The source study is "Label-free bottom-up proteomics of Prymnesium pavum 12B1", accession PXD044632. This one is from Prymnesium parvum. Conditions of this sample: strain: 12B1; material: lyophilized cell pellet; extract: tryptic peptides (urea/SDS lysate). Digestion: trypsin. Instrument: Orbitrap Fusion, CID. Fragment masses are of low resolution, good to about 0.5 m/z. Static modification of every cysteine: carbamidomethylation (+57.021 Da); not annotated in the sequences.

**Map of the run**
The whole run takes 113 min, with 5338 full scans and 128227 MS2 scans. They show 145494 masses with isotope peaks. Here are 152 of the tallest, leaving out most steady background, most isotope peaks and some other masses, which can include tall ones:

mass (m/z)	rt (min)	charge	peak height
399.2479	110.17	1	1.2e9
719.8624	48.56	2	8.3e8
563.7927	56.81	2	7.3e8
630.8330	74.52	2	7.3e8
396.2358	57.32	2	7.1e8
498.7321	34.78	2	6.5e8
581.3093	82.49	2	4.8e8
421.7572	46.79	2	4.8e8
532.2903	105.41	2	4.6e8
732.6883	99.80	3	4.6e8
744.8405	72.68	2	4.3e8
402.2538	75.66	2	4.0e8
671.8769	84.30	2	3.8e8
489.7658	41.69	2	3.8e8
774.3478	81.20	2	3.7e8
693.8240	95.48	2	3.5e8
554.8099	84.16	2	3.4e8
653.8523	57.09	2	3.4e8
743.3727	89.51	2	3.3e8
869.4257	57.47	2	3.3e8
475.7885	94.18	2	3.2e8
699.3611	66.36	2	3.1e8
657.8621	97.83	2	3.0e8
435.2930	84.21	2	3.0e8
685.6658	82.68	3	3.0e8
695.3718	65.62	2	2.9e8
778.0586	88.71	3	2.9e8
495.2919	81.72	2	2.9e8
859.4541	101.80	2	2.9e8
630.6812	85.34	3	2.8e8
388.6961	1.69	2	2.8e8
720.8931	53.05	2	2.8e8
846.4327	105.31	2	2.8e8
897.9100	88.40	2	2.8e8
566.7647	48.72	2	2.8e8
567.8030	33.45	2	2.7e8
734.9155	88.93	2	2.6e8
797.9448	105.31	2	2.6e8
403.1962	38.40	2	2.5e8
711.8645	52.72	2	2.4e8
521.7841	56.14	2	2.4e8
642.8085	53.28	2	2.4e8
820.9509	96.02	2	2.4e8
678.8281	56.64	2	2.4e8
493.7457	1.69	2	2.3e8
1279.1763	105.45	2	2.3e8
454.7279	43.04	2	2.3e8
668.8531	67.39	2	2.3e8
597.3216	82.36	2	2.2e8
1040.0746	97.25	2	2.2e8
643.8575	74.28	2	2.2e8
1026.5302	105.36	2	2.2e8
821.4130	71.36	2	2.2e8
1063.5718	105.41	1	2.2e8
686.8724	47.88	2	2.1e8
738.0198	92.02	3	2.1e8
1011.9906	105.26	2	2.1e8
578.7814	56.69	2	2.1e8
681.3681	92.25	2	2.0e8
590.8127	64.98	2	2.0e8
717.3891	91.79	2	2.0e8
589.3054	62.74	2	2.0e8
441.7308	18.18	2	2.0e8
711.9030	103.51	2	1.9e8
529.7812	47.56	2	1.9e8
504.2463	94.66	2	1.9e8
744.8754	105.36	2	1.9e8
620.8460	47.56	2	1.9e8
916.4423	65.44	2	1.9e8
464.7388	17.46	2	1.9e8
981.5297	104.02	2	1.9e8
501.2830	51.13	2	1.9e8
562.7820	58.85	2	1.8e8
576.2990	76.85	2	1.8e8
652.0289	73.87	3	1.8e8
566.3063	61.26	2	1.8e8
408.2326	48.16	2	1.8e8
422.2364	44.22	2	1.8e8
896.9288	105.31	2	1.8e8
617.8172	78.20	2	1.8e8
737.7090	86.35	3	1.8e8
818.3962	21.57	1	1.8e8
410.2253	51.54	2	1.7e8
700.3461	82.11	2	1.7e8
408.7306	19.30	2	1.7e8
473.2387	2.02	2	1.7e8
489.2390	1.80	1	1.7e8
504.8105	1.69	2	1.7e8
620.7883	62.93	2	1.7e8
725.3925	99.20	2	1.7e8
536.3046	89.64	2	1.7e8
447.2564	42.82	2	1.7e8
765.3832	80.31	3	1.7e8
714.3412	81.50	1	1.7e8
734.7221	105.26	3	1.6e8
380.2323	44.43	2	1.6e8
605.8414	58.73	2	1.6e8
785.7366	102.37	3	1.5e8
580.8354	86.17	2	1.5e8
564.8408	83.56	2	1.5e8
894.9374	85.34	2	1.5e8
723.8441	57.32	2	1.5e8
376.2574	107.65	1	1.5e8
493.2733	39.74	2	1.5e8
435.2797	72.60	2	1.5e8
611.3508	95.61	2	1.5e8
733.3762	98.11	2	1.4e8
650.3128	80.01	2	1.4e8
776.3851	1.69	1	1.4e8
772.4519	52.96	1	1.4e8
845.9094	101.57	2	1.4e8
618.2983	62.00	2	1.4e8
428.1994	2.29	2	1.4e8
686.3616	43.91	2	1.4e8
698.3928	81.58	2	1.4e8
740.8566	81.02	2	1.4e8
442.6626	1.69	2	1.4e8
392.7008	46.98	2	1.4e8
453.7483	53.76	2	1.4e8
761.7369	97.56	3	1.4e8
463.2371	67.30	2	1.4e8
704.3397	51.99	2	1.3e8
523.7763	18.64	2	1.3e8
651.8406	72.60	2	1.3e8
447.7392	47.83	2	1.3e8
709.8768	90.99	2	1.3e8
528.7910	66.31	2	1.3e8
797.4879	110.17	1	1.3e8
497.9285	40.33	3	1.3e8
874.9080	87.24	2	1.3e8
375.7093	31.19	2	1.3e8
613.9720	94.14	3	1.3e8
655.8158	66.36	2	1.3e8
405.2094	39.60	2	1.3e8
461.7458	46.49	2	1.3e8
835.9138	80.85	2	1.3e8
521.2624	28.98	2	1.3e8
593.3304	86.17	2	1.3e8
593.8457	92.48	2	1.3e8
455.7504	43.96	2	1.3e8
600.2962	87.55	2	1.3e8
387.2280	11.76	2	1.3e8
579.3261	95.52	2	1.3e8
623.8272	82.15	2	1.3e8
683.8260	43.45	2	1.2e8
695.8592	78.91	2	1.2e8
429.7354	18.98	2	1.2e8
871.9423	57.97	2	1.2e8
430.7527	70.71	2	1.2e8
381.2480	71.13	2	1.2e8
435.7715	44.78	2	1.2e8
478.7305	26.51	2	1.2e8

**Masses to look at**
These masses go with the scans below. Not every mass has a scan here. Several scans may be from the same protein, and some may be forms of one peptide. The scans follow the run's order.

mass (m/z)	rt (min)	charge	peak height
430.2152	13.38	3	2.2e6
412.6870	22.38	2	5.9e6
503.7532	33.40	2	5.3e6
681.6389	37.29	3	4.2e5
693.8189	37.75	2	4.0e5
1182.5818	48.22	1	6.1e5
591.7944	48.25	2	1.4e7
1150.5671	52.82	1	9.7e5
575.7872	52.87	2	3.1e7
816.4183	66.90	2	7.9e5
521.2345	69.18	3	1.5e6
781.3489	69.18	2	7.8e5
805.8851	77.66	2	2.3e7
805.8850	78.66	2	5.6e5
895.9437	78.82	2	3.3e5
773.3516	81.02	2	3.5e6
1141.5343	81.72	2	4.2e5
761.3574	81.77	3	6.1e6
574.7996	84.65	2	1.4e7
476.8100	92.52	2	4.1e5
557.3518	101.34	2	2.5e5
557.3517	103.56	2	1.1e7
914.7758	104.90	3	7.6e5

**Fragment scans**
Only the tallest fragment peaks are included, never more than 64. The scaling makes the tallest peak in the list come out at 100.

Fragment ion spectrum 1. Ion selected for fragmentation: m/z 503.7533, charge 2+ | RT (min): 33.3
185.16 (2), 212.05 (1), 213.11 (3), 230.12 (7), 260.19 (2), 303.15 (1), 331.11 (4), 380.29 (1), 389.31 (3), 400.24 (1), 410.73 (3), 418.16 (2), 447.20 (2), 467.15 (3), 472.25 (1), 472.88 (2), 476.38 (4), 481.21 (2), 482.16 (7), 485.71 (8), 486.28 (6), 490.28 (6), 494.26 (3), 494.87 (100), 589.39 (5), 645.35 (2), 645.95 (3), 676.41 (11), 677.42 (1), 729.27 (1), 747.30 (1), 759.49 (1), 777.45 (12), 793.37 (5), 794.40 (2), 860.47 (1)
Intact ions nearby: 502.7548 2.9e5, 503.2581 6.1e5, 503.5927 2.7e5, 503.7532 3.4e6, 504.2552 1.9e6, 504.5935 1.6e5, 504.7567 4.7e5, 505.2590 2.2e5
Possible sequences:
1. DNTSVTELK - very high
From: Uncharacterized protein (AB1Y20_001583, A0AB34KC29)
Fragment assignments:
- p-18^2, 494.87
- y7, 777.45
- y6, 676.41
- b2, 230.12
- y4, 490.28
- y5, 589.39
- b3, 331.11
- b2-17, 213.11
- y2, 260.19
- b4, 418.16
- y6 13C, 677.42
- a3, 303.15
- b7, 747.30
- b7-18, 729.27

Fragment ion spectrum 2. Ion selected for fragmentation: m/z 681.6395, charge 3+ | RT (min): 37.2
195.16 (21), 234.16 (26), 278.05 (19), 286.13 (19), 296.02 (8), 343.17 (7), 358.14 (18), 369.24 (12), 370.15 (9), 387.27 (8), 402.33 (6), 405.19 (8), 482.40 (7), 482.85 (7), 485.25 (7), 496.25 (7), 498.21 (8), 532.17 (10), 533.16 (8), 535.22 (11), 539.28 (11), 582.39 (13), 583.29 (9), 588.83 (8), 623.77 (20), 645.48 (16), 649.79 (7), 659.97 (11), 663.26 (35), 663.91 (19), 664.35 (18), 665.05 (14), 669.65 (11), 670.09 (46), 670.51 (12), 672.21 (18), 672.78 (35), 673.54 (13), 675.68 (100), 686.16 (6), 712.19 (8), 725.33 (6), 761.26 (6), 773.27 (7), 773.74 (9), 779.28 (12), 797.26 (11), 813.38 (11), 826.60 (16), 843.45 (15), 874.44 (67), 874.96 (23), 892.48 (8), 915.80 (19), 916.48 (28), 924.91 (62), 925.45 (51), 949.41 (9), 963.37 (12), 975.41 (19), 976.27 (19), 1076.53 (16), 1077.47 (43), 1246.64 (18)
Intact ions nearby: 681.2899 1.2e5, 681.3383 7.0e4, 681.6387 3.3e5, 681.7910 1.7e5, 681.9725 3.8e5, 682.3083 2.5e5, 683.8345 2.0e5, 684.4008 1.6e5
Possible sequences:
1. GHTMANGQPADHTGYFPNK - very high
From: Uncharacterized protein (AB1Y20_001583, A0AB34KC29)
Fragment assignments:
- p-18^3, 675.68
- y16^2, 874.44
- y17^2, 924.91
- b2, 195.16
- y11^2, 623.77
- y11, 1246.64
- y3, 358.14
- y7, 826.60
- b16^2, 843.45
- y8, 963.37
- b8, 797.26
- b13^2, 659.97
- y14^2, 773.74
- b18^2, 949.41
- b3, 296.02
- b5, 498.21
- y8^2, 482.40
- y6, 725.33

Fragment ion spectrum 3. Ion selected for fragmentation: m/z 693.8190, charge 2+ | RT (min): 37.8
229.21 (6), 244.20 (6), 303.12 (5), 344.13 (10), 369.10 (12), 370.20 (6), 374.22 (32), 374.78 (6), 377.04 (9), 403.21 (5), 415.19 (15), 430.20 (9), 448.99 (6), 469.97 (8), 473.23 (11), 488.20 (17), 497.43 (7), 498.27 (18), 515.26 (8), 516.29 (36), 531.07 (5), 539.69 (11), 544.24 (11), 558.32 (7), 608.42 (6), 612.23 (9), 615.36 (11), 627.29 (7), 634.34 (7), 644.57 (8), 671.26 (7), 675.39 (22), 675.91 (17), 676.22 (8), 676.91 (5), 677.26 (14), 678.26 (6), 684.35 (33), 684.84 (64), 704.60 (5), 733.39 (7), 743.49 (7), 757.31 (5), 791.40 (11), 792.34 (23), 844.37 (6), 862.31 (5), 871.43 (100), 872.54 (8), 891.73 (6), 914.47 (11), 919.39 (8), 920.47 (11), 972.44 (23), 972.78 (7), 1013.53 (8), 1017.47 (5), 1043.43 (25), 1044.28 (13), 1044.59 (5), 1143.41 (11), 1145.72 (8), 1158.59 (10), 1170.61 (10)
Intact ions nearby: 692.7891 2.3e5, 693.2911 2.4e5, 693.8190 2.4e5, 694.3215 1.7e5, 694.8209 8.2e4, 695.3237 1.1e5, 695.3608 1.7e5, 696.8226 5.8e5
Possible sequences:
1. DIDATPESGAGEPK - very high
From: IC97/Casc1 N-terminal domain-containing protein (AB1Y20_017599, A0AB34JPX2)
Fragment assignments:
- y9, 871.43
- p-18^2, 684.84
- b5, 516.29
- y11, 1043.43
- y10, 972.44
- b5-18, 498.27
- a5, 488.20
- b4, 415.19
- y11 13C, 1044.28
- b12, 1143.41
- y12, 1158.59
- b3, 344.13
- y4, 430.20
- y9 13C, 872.54
- y6, 558.32
- b2, 229.21
- y2, 244.20
- y8-17, 757.31

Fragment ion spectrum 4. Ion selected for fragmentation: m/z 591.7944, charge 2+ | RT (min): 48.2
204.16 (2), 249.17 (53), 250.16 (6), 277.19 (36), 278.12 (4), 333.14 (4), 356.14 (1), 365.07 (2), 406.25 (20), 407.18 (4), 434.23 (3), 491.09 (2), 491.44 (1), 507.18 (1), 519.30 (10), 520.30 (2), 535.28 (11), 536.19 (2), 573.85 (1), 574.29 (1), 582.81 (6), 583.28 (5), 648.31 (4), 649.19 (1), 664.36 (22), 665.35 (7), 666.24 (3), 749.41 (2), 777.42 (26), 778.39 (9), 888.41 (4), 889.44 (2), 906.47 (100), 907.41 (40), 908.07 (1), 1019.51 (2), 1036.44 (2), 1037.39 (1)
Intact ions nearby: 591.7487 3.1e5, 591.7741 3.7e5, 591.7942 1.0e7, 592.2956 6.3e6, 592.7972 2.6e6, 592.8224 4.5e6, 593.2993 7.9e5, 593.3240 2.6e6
Possible sequences:
1. YIEIETTGEK - very high
From: ADF-H domain-containing protein (AB1Y20_012498, A0AB34ILJ6)
Fragment assignments:
- y8, 906.47
- a2, 249.17
- b2, 277.19
- y7, 777.42
- y6, 664.36
- b3, 406.25
- y5, 535.28
- b4, 519.30
- y7 13C, 778.39
- y6 13C, 665.35
- p-18^2, 582.81
- b5, 648.31
- b3 13C, 407.18
- y8-18, 888.41
- y3, 333.14
- y4, 434.23
- y9, 1019.51
- y5 13C, 536.19
- b6, 749.41
- b4 13C, 520.30
- b5 13C, 649.19

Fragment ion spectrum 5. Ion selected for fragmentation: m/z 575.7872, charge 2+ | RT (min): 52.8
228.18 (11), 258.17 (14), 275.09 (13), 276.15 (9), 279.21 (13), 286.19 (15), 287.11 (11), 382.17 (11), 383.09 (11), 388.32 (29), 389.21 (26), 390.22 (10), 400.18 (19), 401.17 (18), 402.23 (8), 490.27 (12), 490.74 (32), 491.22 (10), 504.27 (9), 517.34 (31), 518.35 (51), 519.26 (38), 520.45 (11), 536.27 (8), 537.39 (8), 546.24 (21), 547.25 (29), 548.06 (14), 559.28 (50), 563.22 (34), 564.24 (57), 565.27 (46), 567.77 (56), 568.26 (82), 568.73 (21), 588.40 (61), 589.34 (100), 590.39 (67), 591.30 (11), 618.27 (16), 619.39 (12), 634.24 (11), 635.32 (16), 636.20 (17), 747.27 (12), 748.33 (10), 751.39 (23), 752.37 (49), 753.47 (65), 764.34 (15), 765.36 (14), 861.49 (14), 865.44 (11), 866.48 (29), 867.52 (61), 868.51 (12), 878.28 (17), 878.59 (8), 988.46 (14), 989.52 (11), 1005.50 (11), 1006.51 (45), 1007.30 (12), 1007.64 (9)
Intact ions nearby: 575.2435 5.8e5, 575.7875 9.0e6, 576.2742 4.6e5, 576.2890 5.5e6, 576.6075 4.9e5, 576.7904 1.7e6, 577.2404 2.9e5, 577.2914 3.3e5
Possible sequences:
1. GDLNYAEIQK - very high
From: ADF-H domain-containing protein (AB1Y20_012498, A0AB34ILJ6)
Fragment assignments:
- y5, 588.40
- p-17^2, 567.77
- b5, 563.22
- y4, 517.34
- y3, 388.32
- y9^2, 547.25
- y6, 751.39
- b5-17, 546.24
- b4, 400.18
- b3, 286.19
- a3 or y2-17, 258.17
- y2, 275.09
- b6, 634.24
- b4-18, 382.17
- y7, 865.44

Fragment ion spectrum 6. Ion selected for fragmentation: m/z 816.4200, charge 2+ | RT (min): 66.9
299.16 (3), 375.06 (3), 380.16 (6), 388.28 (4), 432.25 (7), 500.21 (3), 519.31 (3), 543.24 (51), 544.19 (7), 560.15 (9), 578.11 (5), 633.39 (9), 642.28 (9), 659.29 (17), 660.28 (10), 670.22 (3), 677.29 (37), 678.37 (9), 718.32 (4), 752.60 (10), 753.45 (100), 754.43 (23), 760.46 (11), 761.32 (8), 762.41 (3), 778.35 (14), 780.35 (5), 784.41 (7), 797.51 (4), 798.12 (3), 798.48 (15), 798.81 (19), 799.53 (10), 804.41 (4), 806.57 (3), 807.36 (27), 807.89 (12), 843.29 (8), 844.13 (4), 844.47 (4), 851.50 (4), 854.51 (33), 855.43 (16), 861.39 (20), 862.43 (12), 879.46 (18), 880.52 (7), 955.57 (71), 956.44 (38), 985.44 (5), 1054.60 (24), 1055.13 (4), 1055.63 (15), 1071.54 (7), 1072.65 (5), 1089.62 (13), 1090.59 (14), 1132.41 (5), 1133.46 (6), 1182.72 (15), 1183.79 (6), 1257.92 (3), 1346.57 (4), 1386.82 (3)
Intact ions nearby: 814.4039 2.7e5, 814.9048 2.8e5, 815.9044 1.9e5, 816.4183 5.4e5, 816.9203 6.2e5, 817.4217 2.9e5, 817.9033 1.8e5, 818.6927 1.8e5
Possible sequences:
1. GAGTYQVTTPLPAEAR - very high
From: Xaa-Pro dipeptidase (AB1Y20_016359, A0AB34IFR1)
Fragment assignments:
- y7, 753.45
- y9, 955.57
- y5, 543.24
- y9 13C, 956.44
- b7, 677.29
- y8, 854.51
- p-18^2, 807.36
- y10, 1054.60
- y7 13C, 754.43
- b9-18, 861.39
- b9, 879.46
- b7-18, 659.29
- y8 13C, 855.43
- y11, 1182.72
- b8, 778.35
- b11, 1089.62
- b8-18, 760.46
- y14^2, 752.60
- b6-18, 560.15
- b7 13C, 678.37
- b9 13C, 880.52
- b5-18, 432.25
- b11-18, 1071.54
- y5 13C, 544.19
- y11 13C, 1183.79
- a9, 851.50
- b14, 1386.82

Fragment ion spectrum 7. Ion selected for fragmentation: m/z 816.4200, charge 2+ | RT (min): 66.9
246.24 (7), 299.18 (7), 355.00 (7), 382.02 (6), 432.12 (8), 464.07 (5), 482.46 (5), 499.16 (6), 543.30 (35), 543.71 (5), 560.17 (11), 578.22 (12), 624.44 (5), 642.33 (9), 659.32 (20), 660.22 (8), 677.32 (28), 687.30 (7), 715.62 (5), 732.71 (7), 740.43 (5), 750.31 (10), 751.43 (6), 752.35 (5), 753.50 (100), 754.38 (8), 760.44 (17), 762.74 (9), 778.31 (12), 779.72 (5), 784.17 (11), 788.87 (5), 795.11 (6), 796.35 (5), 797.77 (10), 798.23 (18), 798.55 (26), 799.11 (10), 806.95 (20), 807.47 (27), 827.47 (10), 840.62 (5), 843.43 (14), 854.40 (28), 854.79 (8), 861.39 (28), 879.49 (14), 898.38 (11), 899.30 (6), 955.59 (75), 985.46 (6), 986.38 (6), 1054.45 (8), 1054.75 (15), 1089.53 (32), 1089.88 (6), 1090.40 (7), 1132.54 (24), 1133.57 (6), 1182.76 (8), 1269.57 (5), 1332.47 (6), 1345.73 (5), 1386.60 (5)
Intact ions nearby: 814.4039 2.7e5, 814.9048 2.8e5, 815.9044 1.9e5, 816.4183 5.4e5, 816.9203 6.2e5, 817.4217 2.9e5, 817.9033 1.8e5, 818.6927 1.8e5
The same precursor as scan 6 and at about the same time. Recurring here: that scan's b11, b14, y5, y7, y8, y9, y10 and y11.
Possible sequences:
1. GAGTYQVTTPLPAEAR - very high
From: Xaa-Pro dipeptidase (AB1Y20_016359, A0AB34IFR1)
Fragment assignments:
- y7, 753.50
- y9, 955.59
- y5, 543.30
- b11, 1089.53
- b7, 677.32
- y8, 854.40
- b9-18, 861.39
- p-18^2, 807.47
- b7-18, 659.32
- b8-18, 760.44
- y10, 1054.75
- b9, 879.49
- b6, 578.22
- b8, 778.31
- b6-18, 560.17
- a8, 750.31
- b5-18, 432.12
- y11, 1182.76
- y7 13C, 754.38
- y2, 246.24
- b14, 1386.60
- y12, 1345.73

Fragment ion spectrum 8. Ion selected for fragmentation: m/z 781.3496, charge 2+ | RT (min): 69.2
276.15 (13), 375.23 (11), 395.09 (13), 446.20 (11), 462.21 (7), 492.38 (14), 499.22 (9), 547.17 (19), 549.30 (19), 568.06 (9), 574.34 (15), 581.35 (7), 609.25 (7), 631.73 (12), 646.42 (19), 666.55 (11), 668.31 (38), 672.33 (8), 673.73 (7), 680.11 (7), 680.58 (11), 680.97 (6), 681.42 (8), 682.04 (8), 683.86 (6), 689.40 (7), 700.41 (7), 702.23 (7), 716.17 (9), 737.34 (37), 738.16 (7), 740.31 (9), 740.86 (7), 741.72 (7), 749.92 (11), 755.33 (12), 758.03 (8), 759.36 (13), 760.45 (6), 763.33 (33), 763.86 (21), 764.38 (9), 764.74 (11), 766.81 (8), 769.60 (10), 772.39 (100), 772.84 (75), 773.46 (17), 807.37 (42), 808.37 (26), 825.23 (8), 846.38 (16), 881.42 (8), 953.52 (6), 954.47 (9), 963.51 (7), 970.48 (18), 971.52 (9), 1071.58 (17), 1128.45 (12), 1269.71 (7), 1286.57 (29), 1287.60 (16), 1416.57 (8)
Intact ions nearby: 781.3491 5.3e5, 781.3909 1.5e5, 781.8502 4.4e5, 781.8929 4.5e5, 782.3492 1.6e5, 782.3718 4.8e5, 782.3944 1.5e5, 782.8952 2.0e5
Possible sequences:
1. FQGTGTYPEWTM(+15.99)K - very high
From: Uncharacterized protein (AB1Y20_001583, A0AB34KC29)
Fragment assignments:
- p-18^2, 772.39
- y6, 807.37
- b7-18, 737.34
- y11, 1286.57
- y6 13C, 808.37
- y7, 970.48
- y8, 1071.58
- y11 13C, 1287.60
- b6-18, 574.34
- b2, 276.15
- b7, 755.33
- y9, 1128.45
- y7 13C, 971.52
- b7-18 13C, 738.16
- b9-18, 963.51
- y4, 581.35

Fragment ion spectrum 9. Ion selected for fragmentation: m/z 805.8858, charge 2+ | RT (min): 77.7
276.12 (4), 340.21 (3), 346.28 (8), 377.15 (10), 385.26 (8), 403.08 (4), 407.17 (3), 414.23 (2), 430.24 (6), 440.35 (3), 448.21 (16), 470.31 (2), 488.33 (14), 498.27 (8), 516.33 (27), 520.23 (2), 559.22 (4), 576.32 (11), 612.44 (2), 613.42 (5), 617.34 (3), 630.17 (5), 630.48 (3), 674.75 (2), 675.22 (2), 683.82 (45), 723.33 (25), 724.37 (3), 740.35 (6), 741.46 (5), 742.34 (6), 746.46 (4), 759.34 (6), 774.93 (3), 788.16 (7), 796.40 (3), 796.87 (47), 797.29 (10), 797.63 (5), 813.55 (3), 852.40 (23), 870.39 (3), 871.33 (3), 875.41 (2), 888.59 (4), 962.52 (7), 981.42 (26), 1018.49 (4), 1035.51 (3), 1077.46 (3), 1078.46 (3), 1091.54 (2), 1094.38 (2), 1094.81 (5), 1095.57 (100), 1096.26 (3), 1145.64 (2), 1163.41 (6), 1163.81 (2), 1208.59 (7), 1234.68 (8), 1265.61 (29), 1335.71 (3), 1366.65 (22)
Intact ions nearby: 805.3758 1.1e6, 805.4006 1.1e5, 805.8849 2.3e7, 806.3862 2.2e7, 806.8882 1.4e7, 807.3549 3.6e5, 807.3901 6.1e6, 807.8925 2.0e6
Possible sequences:
1. MLTGINEEFQATEK - very high
From: ADF-H domain-containing protein (AB1Y20_012498, A0AB34ILJ6)
Fragment assignments:
- y9, 1095.57
- p-18^2, 796.87
- y12^2, 683.82
- y11, 1265.61
- b5, 516.33
- y8, 981.42
- y6, 723.33
- y7, 852.40
- y12, 1366.65
- y4, 448.21
- a5, 488.33
- y5, 576.32
- y3, 377.15
- b5-18, 498.27
- b3, 346.28
- b4-18, 385.26
- b11, 1234.68
- y10, 1208.59
- b10, 1163.41
- b7-17, 742.34
- y13^2, 740.35
- y4-18, 430.24
- b7, 759.34
- b6-17, 613.42
- b4, 403.08
- b9-17, 1018.49
- y2, 276.12
- y5-17, 559.22
- b12, 1335.71
- y9-18, 1077.46
- b9, 1035.51
- b6, 630.48
- y6 13C, 724.37
- b8-18, 870.39
- b6-18, 612.44

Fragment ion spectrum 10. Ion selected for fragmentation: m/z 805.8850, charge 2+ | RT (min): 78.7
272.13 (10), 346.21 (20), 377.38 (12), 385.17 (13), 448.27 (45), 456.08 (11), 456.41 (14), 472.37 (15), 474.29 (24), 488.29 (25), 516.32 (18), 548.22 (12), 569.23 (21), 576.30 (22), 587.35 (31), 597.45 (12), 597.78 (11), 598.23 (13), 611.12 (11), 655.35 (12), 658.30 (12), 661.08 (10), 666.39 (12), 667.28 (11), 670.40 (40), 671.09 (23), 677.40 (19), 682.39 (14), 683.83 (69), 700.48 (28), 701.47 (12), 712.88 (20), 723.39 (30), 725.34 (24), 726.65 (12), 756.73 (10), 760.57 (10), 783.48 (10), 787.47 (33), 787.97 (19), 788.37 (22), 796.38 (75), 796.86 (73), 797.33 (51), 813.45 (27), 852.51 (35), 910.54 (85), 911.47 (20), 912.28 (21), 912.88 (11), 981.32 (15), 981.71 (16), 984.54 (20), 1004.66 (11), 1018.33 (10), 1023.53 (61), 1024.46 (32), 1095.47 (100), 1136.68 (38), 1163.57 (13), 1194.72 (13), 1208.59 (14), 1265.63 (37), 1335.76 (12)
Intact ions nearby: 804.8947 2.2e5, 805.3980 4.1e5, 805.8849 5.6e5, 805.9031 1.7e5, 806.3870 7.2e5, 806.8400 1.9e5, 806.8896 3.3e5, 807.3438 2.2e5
Same precursor as scan 9. Recurring here: scan 9's y4, y5, y6, y7, y9, y10, y11 and y12^2.
Possible sequences:
1. MLTGINEEFQATEK - very high
From: ADF-H domain-containing protein (AB1Y20_012498, A0AB34ILJ6)
Fragment assignments:
- y9, 1095.47
- p-18^2, 796.86
- y12^2, 683.83
- y4, 448.27
- y11, 1265.63
- y7, 852.51
- y6, 723.39
- a5, 488.29
- y5, 576.30
- b3, 346.21
- b5, 516.32
- y10, 1208.59
- b10, 1163.57
- b4-18, 385.17
- y9^2, 548.22
- b12, 1335.76

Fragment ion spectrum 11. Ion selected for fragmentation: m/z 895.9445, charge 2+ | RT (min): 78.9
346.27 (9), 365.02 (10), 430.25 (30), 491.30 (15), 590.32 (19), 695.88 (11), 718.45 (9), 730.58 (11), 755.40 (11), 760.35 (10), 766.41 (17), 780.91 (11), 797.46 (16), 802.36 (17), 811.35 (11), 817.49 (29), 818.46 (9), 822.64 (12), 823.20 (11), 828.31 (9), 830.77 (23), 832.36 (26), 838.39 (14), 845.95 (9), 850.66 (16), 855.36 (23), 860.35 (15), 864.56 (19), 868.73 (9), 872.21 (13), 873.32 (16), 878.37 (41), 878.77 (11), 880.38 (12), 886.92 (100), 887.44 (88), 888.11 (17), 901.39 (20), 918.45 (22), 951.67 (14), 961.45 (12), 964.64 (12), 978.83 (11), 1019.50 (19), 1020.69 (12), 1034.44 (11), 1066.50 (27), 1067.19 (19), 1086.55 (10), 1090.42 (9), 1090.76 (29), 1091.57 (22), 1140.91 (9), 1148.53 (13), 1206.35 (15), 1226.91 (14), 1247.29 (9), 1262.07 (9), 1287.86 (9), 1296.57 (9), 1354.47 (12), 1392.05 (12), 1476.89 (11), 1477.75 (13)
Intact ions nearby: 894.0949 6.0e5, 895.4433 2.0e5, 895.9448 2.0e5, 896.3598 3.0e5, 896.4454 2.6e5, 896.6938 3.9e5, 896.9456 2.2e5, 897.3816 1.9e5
Possible sequences:
1. QWGTLDATTGAVVTDQK - very high
From: Xaa-Pro dipeptidase (AB1Y20_016359, A0AB34IFR1)
Fragment assignments:
- p-18^2, 886.92
- y8, 817.49
- b8-18, 855.36
- y9, 918.45
- y10, 1019.50
- y5, 590.32
- b8, 873.32
- y4, 491.30
- y10 13C, 1020.69
- b7-17, 755.40
- y15, 1476.89
- y7, 760.35
- y8 13C, 818.46

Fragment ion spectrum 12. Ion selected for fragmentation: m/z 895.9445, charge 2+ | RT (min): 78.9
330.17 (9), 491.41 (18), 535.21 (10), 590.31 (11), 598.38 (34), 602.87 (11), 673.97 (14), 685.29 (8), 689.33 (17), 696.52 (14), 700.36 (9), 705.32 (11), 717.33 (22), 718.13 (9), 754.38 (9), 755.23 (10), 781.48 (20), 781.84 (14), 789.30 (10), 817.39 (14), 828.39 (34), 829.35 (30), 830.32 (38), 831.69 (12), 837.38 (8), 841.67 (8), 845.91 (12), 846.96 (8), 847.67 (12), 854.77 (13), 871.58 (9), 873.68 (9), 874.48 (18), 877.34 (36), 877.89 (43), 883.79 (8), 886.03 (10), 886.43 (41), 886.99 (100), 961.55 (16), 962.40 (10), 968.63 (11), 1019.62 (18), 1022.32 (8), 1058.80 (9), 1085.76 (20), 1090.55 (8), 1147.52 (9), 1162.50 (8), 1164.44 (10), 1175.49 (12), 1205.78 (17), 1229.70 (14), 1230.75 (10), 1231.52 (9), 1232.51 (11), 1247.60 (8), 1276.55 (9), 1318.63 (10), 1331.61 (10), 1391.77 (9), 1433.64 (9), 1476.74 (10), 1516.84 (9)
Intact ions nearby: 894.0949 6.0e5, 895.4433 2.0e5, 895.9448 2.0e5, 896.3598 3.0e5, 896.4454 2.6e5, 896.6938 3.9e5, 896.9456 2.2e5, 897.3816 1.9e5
Same precursor as scan 11 and at about the same time. The peaks in common include scan 11's b8, y4, y5, y8, y10 and y15.
Possible sequences:
1. QWGTLDATTGAVVTDQK - very high
From: Xaa-Pro dipeptidase (AB1Y20_016359, A0AB34IFR1)
Fragment assignments:
- p-18^2, 886.99
- y10, 1019.62
- y4, 491.41
- y6, 689.33
- y12, 1205.78
- y8, 817.39
- y5, 590.31
- y15, 1476.74
- y13, 1318.63
- b7-17, 755.23
- b7-18, 754.38
- b8, 873.68
- b15, 1516.84
- y11, 1090.55

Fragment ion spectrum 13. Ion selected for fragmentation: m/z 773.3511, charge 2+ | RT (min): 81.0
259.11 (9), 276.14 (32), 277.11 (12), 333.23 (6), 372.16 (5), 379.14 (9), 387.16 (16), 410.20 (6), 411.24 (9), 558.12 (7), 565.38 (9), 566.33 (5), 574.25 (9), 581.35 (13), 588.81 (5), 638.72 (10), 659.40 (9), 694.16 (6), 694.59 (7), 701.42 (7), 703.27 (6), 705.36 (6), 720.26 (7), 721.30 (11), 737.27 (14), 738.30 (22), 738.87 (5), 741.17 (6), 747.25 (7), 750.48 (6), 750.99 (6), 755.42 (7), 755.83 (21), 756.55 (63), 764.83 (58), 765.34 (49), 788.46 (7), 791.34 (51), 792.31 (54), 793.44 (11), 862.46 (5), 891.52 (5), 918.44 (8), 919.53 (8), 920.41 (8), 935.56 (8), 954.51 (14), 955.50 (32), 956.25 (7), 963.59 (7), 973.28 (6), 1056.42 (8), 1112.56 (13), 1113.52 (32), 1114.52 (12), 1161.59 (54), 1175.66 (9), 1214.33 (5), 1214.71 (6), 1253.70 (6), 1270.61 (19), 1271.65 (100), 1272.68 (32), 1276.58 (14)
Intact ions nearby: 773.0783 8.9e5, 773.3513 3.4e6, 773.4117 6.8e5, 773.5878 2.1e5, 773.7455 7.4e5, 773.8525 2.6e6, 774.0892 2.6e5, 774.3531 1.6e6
Against scan 8, the neutral mass is about 16.00 Da lighter. Shared peaks include that scan's b2 and b7. Moved by the same mass: scan 8's y4 to 565.38, y6 to 791.34, y7 to 954.51, y9 to 1112.56, y11 to 1270.61.
Possible sequences:
1. FQGTGTYPEWTMK - very high
From: Uncharacterized protein (AB1Y20_001583, A0AB34KC29)
Fragment assignments:
- y6, 791.34
- p-17^2, 765.34
- b2, 276.14
- b7-17, 738.30
- y11, 1270.61
- y7, 954.51
- b7-18, 737.27
- y9, 1112.56
- b6-18, 574.25
- b2-17, 259.11
- y3, 379.14
- y4, 565.38
- b9-18, 963.59
- b7, 755.42
- b3, 333.23

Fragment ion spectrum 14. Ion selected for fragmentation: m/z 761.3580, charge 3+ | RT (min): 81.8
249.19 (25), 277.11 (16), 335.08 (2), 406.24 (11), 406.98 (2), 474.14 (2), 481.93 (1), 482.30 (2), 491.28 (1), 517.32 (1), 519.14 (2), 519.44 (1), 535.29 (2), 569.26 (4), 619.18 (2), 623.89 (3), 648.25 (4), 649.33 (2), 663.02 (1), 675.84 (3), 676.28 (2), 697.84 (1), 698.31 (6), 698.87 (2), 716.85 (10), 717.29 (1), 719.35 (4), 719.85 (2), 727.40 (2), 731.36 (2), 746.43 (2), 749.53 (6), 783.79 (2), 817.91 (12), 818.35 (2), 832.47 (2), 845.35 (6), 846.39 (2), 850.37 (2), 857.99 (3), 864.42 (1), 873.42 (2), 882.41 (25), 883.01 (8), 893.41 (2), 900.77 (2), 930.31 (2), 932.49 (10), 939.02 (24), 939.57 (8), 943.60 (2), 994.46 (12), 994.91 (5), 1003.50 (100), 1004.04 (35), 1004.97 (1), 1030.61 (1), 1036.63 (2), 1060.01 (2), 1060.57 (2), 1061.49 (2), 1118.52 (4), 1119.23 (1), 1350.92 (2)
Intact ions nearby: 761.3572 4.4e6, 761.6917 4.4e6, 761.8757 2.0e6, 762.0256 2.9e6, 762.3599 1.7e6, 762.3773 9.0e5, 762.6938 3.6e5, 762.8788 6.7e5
Relative to scan 4, this peptide measures about 1099.48 Da heavier. Recurring here: scan 4's b2, b3, b4, b5 and b6.
Possible sequences:
1. YIEIETTGEKGESFESFTSK - very high
From: ADF-H domain-containing protein (AB1Y20_012498, A0AB34ILJ6)
Fragment assignments:
- y18^2, 1003.50
- y16^2, 882.41
- a2, 249.19
- y17^2, 939.02
- b2, 277.11
- y18-18^2, 994.46
- y15^2, 817.91
- b3, 406.24
- y8, 932.49
- y13^2, 716.85
- y7, 845.35
- b6, 749.53
- y6, 698.31
- b5, 648.25
- b13^2, 719.35
- y5, 569.26
- y10, 1118.52
- b12^2, 675.84
- y11^2, 623.89
- b4, 519.14
- y16-18^2, 873.42
- b5 13C, 649.33
- y7 13C, 846.39

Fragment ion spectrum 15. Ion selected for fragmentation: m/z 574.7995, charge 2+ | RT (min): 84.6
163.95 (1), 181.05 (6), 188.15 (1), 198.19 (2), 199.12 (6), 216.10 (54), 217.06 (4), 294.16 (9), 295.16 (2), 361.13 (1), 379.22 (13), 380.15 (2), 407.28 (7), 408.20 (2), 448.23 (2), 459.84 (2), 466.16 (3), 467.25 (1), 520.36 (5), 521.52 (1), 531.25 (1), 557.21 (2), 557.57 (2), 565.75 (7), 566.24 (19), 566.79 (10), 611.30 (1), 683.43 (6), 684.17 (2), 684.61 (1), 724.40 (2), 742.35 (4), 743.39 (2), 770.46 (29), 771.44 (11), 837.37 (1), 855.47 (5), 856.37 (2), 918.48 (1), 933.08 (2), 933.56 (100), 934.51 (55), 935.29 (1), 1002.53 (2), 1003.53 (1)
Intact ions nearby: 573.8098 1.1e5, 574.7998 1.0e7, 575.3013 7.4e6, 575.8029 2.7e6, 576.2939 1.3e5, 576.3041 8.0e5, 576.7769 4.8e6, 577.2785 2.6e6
Possible sequences:
1. SQYSYIIFK - very high
From: ADF-H domain-containing protein (AB1Y20_012498, A0AB34ILJ6)
Fragment assignments:
- y7, 933.56
- y7 13C, 934.51
- b2, 216.10
- y6, 770.46
- b3, 379.22
- y6 13C, 771.44
- y2, 294.16
- y3, 407.28
- p-18^2, 565.75
- y5, 683.43
- b2-17, 199.12
- y4, 520.36
- b7, 855.47
- b6, 742.35
- b4, 466.16
- b8, 1002.53
- b2-18, 198.19
- b6 13C, 743.39
- y3 13C, 408.20
- b3 13C, 380.15
- b7 13C, 856.37
- b8 13C, 1003.53
- b4 13C, 467.25
- y4 13C, 521.52

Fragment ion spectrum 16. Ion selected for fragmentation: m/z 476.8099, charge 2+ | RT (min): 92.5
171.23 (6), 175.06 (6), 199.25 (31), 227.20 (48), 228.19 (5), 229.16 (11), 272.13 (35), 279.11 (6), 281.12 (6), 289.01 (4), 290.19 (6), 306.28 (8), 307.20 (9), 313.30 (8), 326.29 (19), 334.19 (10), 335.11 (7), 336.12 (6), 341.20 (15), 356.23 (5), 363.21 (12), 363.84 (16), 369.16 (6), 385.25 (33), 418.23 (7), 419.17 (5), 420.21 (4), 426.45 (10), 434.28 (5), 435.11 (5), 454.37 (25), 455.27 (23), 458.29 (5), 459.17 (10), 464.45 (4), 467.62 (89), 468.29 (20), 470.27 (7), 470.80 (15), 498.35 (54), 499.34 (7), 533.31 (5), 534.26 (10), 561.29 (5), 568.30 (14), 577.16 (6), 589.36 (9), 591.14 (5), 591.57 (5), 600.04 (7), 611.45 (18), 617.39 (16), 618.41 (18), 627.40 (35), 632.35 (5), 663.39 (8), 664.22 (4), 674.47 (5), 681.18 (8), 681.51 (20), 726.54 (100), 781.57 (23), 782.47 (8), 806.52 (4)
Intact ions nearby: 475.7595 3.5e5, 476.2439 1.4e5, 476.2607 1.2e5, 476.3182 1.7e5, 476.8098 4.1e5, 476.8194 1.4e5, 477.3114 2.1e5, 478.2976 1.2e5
Possible sequences:
1. LLVELLPR - very high
From: IC97/Casc1 N-terminal domain-containing protein (AB1Y20_017599, A0AB34JPX2)
Fragment assignments:
- y6, 726.54
- p-18^2, 467.62
- y4, 498.35
- b2, 227.20
- y5, 627.40
- y2, 272.13
- y3, 385.25
- a2, 199.25
- b6, 681.51
- b3, 326.29
- y6^2, 363.84
- b5, 568.30
- b6-18, 663.39
- y4 13C, 499.34
- y1, 175.06
- b6-18 13C, 664.22

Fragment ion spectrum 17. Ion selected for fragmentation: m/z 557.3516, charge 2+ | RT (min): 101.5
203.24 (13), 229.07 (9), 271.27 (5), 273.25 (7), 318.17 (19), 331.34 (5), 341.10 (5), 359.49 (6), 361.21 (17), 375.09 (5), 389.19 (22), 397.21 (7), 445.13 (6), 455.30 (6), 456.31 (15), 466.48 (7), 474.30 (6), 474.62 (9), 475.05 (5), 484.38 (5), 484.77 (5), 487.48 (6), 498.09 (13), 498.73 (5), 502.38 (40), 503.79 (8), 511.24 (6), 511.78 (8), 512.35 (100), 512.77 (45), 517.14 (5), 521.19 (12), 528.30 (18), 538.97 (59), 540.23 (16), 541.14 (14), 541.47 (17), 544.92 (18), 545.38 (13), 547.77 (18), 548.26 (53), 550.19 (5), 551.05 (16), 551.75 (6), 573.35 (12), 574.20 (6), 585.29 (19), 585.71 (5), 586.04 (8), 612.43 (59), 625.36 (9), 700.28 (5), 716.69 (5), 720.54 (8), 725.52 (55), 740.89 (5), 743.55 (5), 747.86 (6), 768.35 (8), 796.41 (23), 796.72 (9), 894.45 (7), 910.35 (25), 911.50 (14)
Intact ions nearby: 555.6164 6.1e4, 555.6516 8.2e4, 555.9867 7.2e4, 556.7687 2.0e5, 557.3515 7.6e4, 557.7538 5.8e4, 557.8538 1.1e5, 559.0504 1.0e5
Possible sequences:
1. FGLALAPILAK - very high
From: Uncharacterized protein (AB1Y20_001583, A0AB34KC29)
Fragment assignments:
- y6, 612.43
- y7, 725.52
- p-18^2, 548.26
- b5, 502.38
- y8, 796.41
- b4, 389.19
- b3, 318.17
- y5, 541.47
- a4, 361.21
- a6, 545.38
- b6, 573.35
- y9^2, 455.30
- b6 13C, 574.20
- a5, 474.30
- y3, 331.34
- y5^2, 271.27
- b5-18, 484.38

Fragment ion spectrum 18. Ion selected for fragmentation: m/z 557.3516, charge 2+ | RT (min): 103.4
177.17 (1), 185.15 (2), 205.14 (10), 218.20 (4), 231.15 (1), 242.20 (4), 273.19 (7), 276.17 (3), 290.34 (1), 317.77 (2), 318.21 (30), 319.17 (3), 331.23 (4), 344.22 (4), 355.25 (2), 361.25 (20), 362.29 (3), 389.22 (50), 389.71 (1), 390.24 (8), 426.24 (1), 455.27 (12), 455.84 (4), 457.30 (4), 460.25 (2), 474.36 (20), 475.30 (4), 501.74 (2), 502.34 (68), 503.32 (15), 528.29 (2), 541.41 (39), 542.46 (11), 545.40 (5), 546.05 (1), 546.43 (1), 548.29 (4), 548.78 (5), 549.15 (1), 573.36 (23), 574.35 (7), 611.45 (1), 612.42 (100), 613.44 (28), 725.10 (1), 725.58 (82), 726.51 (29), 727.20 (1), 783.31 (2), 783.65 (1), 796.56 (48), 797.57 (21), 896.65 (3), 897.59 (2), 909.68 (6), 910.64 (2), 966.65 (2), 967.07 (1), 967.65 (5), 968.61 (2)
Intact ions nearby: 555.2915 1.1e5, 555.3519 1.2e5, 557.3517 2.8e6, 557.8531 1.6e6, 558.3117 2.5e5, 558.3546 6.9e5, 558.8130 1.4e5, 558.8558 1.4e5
The same precursor as scan 17, but 2 min later. Recurring here: scan 17's b5, b6, y3, y5, y6, y7, y8 and y9^2.
Possible sequences:
1. FGLALAPILAK - very high
From: Uncharacterized protein (AB1Y20_001583, A0AB34KC29)
Fragment assignments:
- y6, 612.42
- y7, 725.58
- b5, 502.34
- b4, 389.22
- y8, 796.56
- y5, 541.41
- b3, 318.21
- y7 13C, 726.51
- y6 13C, 613.44
- b6, 573.36
- y8 13C, 797.57
- a5, 474.36
- a4, 361.25
- b5 13C, 503.32
- y9^2, 455.27
- y5 13C, 542.46
- b2, 205.14
- b6 13C, 574.35
- y9, 909.68
- a6, 545.40
- b10, 967.65
- p-18^2, 548.29
- y3, 331.23
- y2, 218.20
- b9, 896.65
- y10, 966.65
- y9 13C, 910.64
- b10 13C, 968.61

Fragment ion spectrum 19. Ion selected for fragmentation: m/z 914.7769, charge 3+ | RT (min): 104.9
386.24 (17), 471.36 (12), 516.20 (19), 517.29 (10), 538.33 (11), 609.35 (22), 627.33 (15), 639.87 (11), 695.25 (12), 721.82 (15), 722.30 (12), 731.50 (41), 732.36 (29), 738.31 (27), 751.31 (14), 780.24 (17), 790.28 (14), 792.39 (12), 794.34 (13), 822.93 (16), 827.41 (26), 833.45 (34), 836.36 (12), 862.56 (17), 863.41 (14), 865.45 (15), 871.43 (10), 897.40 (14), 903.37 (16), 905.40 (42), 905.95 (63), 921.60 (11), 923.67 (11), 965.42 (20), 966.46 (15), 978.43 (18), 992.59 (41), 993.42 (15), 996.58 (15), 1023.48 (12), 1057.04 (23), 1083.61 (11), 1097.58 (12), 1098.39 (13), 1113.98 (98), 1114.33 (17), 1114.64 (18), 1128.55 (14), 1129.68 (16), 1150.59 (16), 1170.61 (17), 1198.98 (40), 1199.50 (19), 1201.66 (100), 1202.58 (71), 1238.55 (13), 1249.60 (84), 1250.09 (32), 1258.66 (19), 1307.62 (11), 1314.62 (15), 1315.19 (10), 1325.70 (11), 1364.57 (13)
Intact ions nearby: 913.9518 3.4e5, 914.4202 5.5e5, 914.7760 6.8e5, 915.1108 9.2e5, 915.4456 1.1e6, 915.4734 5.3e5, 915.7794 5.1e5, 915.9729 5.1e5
Compared with scan 10, the neutral mass is about 1131.55 Da heavier. The peaks in common include that scan's b5. Moved by the same mass, divided by the ion's charge: that scan's y9^2 to 1114.33 (y19^2 here), y12^2 to 1249.60 (y22^2 here).
Possible sequences:
1. MLTGINEEFQATEKGDLNYAEIQK - very high
From: ADF-H domain-containing protein (AB1Y20_012498, A0AB34ILJ6)
Fragment assignments:
- y22^2, 1249.60
- y17^2, 992.59
- y21^2, 1198.98
- y22^3, 833.45
- y18^2, 1057.04
- b5, 516.20
- y8, 978.43
- y19^2, 1114.33
- y20^2, 1170.61
- y10, 1150.59
- y7, 865.45
- b18^2, 996.58
- y14^2, 790.28
- y6, 751.31
- y11^2, 639.87
- b8-17 or y23^3, 871.43

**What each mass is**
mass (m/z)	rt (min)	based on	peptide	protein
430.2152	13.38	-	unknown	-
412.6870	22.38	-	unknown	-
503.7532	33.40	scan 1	DNTSVTELK	Uncharacterized protein (A0AB34KC29)
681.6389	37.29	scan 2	GHTMANGQPADHTGYFPNK	Uncharacterized protein (A0AB34KC29)
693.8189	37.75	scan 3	DIDATPESGAGEPK	IC97/Casc1 N-terminal domain-containing protein (A0AB34JPX2)
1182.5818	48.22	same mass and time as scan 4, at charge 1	YIEIETTGEK	ADF-H domain-containing protein (A0AB34ILJ6)
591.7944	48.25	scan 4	YIEIETTGEK	ADF-H domain-containing protein (A0AB34ILJ6)
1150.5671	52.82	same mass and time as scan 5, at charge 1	GDLNYAEIQK	ADF-H domain-containing protein (A0AB34ILJ6)
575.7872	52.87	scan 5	GDLNYAEIQK	ADF-H domain-containing protein (A0AB34ILJ6)
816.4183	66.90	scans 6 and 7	GAGTYQVTTPLPAEAR	Xaa-Pro dipeptidase (A0AB34IFR1)
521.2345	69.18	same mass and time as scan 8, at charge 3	FQGTGTYPEWTM(+15.99)K	Uncharacterized protein (A0AB34KC29)
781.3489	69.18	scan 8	FQGTGTYPEWTM(+15.99)K	Uncharacterized protein (A0AB34KC29)
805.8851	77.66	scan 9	MLTGINEEFQATEK	ADF-H domain-containing protein (A0AB34ILJ6)
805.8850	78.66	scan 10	MLTGINEEFQATEK	ADF-H domain-containing protein (A0AB34ILJ6)
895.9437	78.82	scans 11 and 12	QWGTLDATTGAVVTDQK	Xaa-Pro dipeptidase (A0AB34IFR1)
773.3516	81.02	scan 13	FQGTGTYPEWTMK	Uncharacterized protein (A0AB34KC29)
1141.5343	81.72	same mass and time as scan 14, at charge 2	YIEIETTGEKGESFESFTSK	ADF-H domain-containing protein (A0AB34ILJ6)
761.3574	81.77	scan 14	YIEIETTGEKGESFESFTSK	ADF-H domain-containing protein (A0AB34ILJ6)
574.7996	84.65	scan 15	SQYSYIIFK	ADF-H domain-containing protein (A0AB34ILJ6)
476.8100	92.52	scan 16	LLVELLPR	IC97/Casc1 N-terminal domain-containing protein (A0AB34JPX2)
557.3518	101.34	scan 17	FGLALAPILAK	Uncharacterized protein (A0AB34KC29)
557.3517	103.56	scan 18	FGLALAPILAK	Uncharacterized protein (A0AB34KC29)
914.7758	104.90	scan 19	MLTGINEEFQATEKGDLNYAEIQK	ADF-H domain-containing protein (A0AB34ILJ6)

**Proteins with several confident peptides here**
- Scans 1, 2, 8, 13, 17 and 18: 4 peptides of Uncharacterized protein (AB1Y20_001583, A0AB34KC29). These scans cover residues 10-22, 30-48, 85-93 and 108-118 of its 229 residues.
- Scans 3 and 16: 2 peptides of IC97/Casc1 N-terminal domain-containing protein (AB1Y20_017599, A0AB34JPX2). These scans cover residues 488-501 and 512-519 of its 647 residues.
- Scans 4, 5, 9, 10, 14, 15 and 19: 6 peptides of ADF-H domain-containing protein (AB1Y20_012498, A0AB34ILJ6). These scans cover residues 35-43, 50-69 and 123-146 of its 151 residues.
- Scans 6, 7, 11 and 12: 2 peptides of Xaa-Pro dipeptidase (AB1Y20_016359, A0AB34IFR1). These scans cover residues 22-37 and 520-536 of its 547 residues.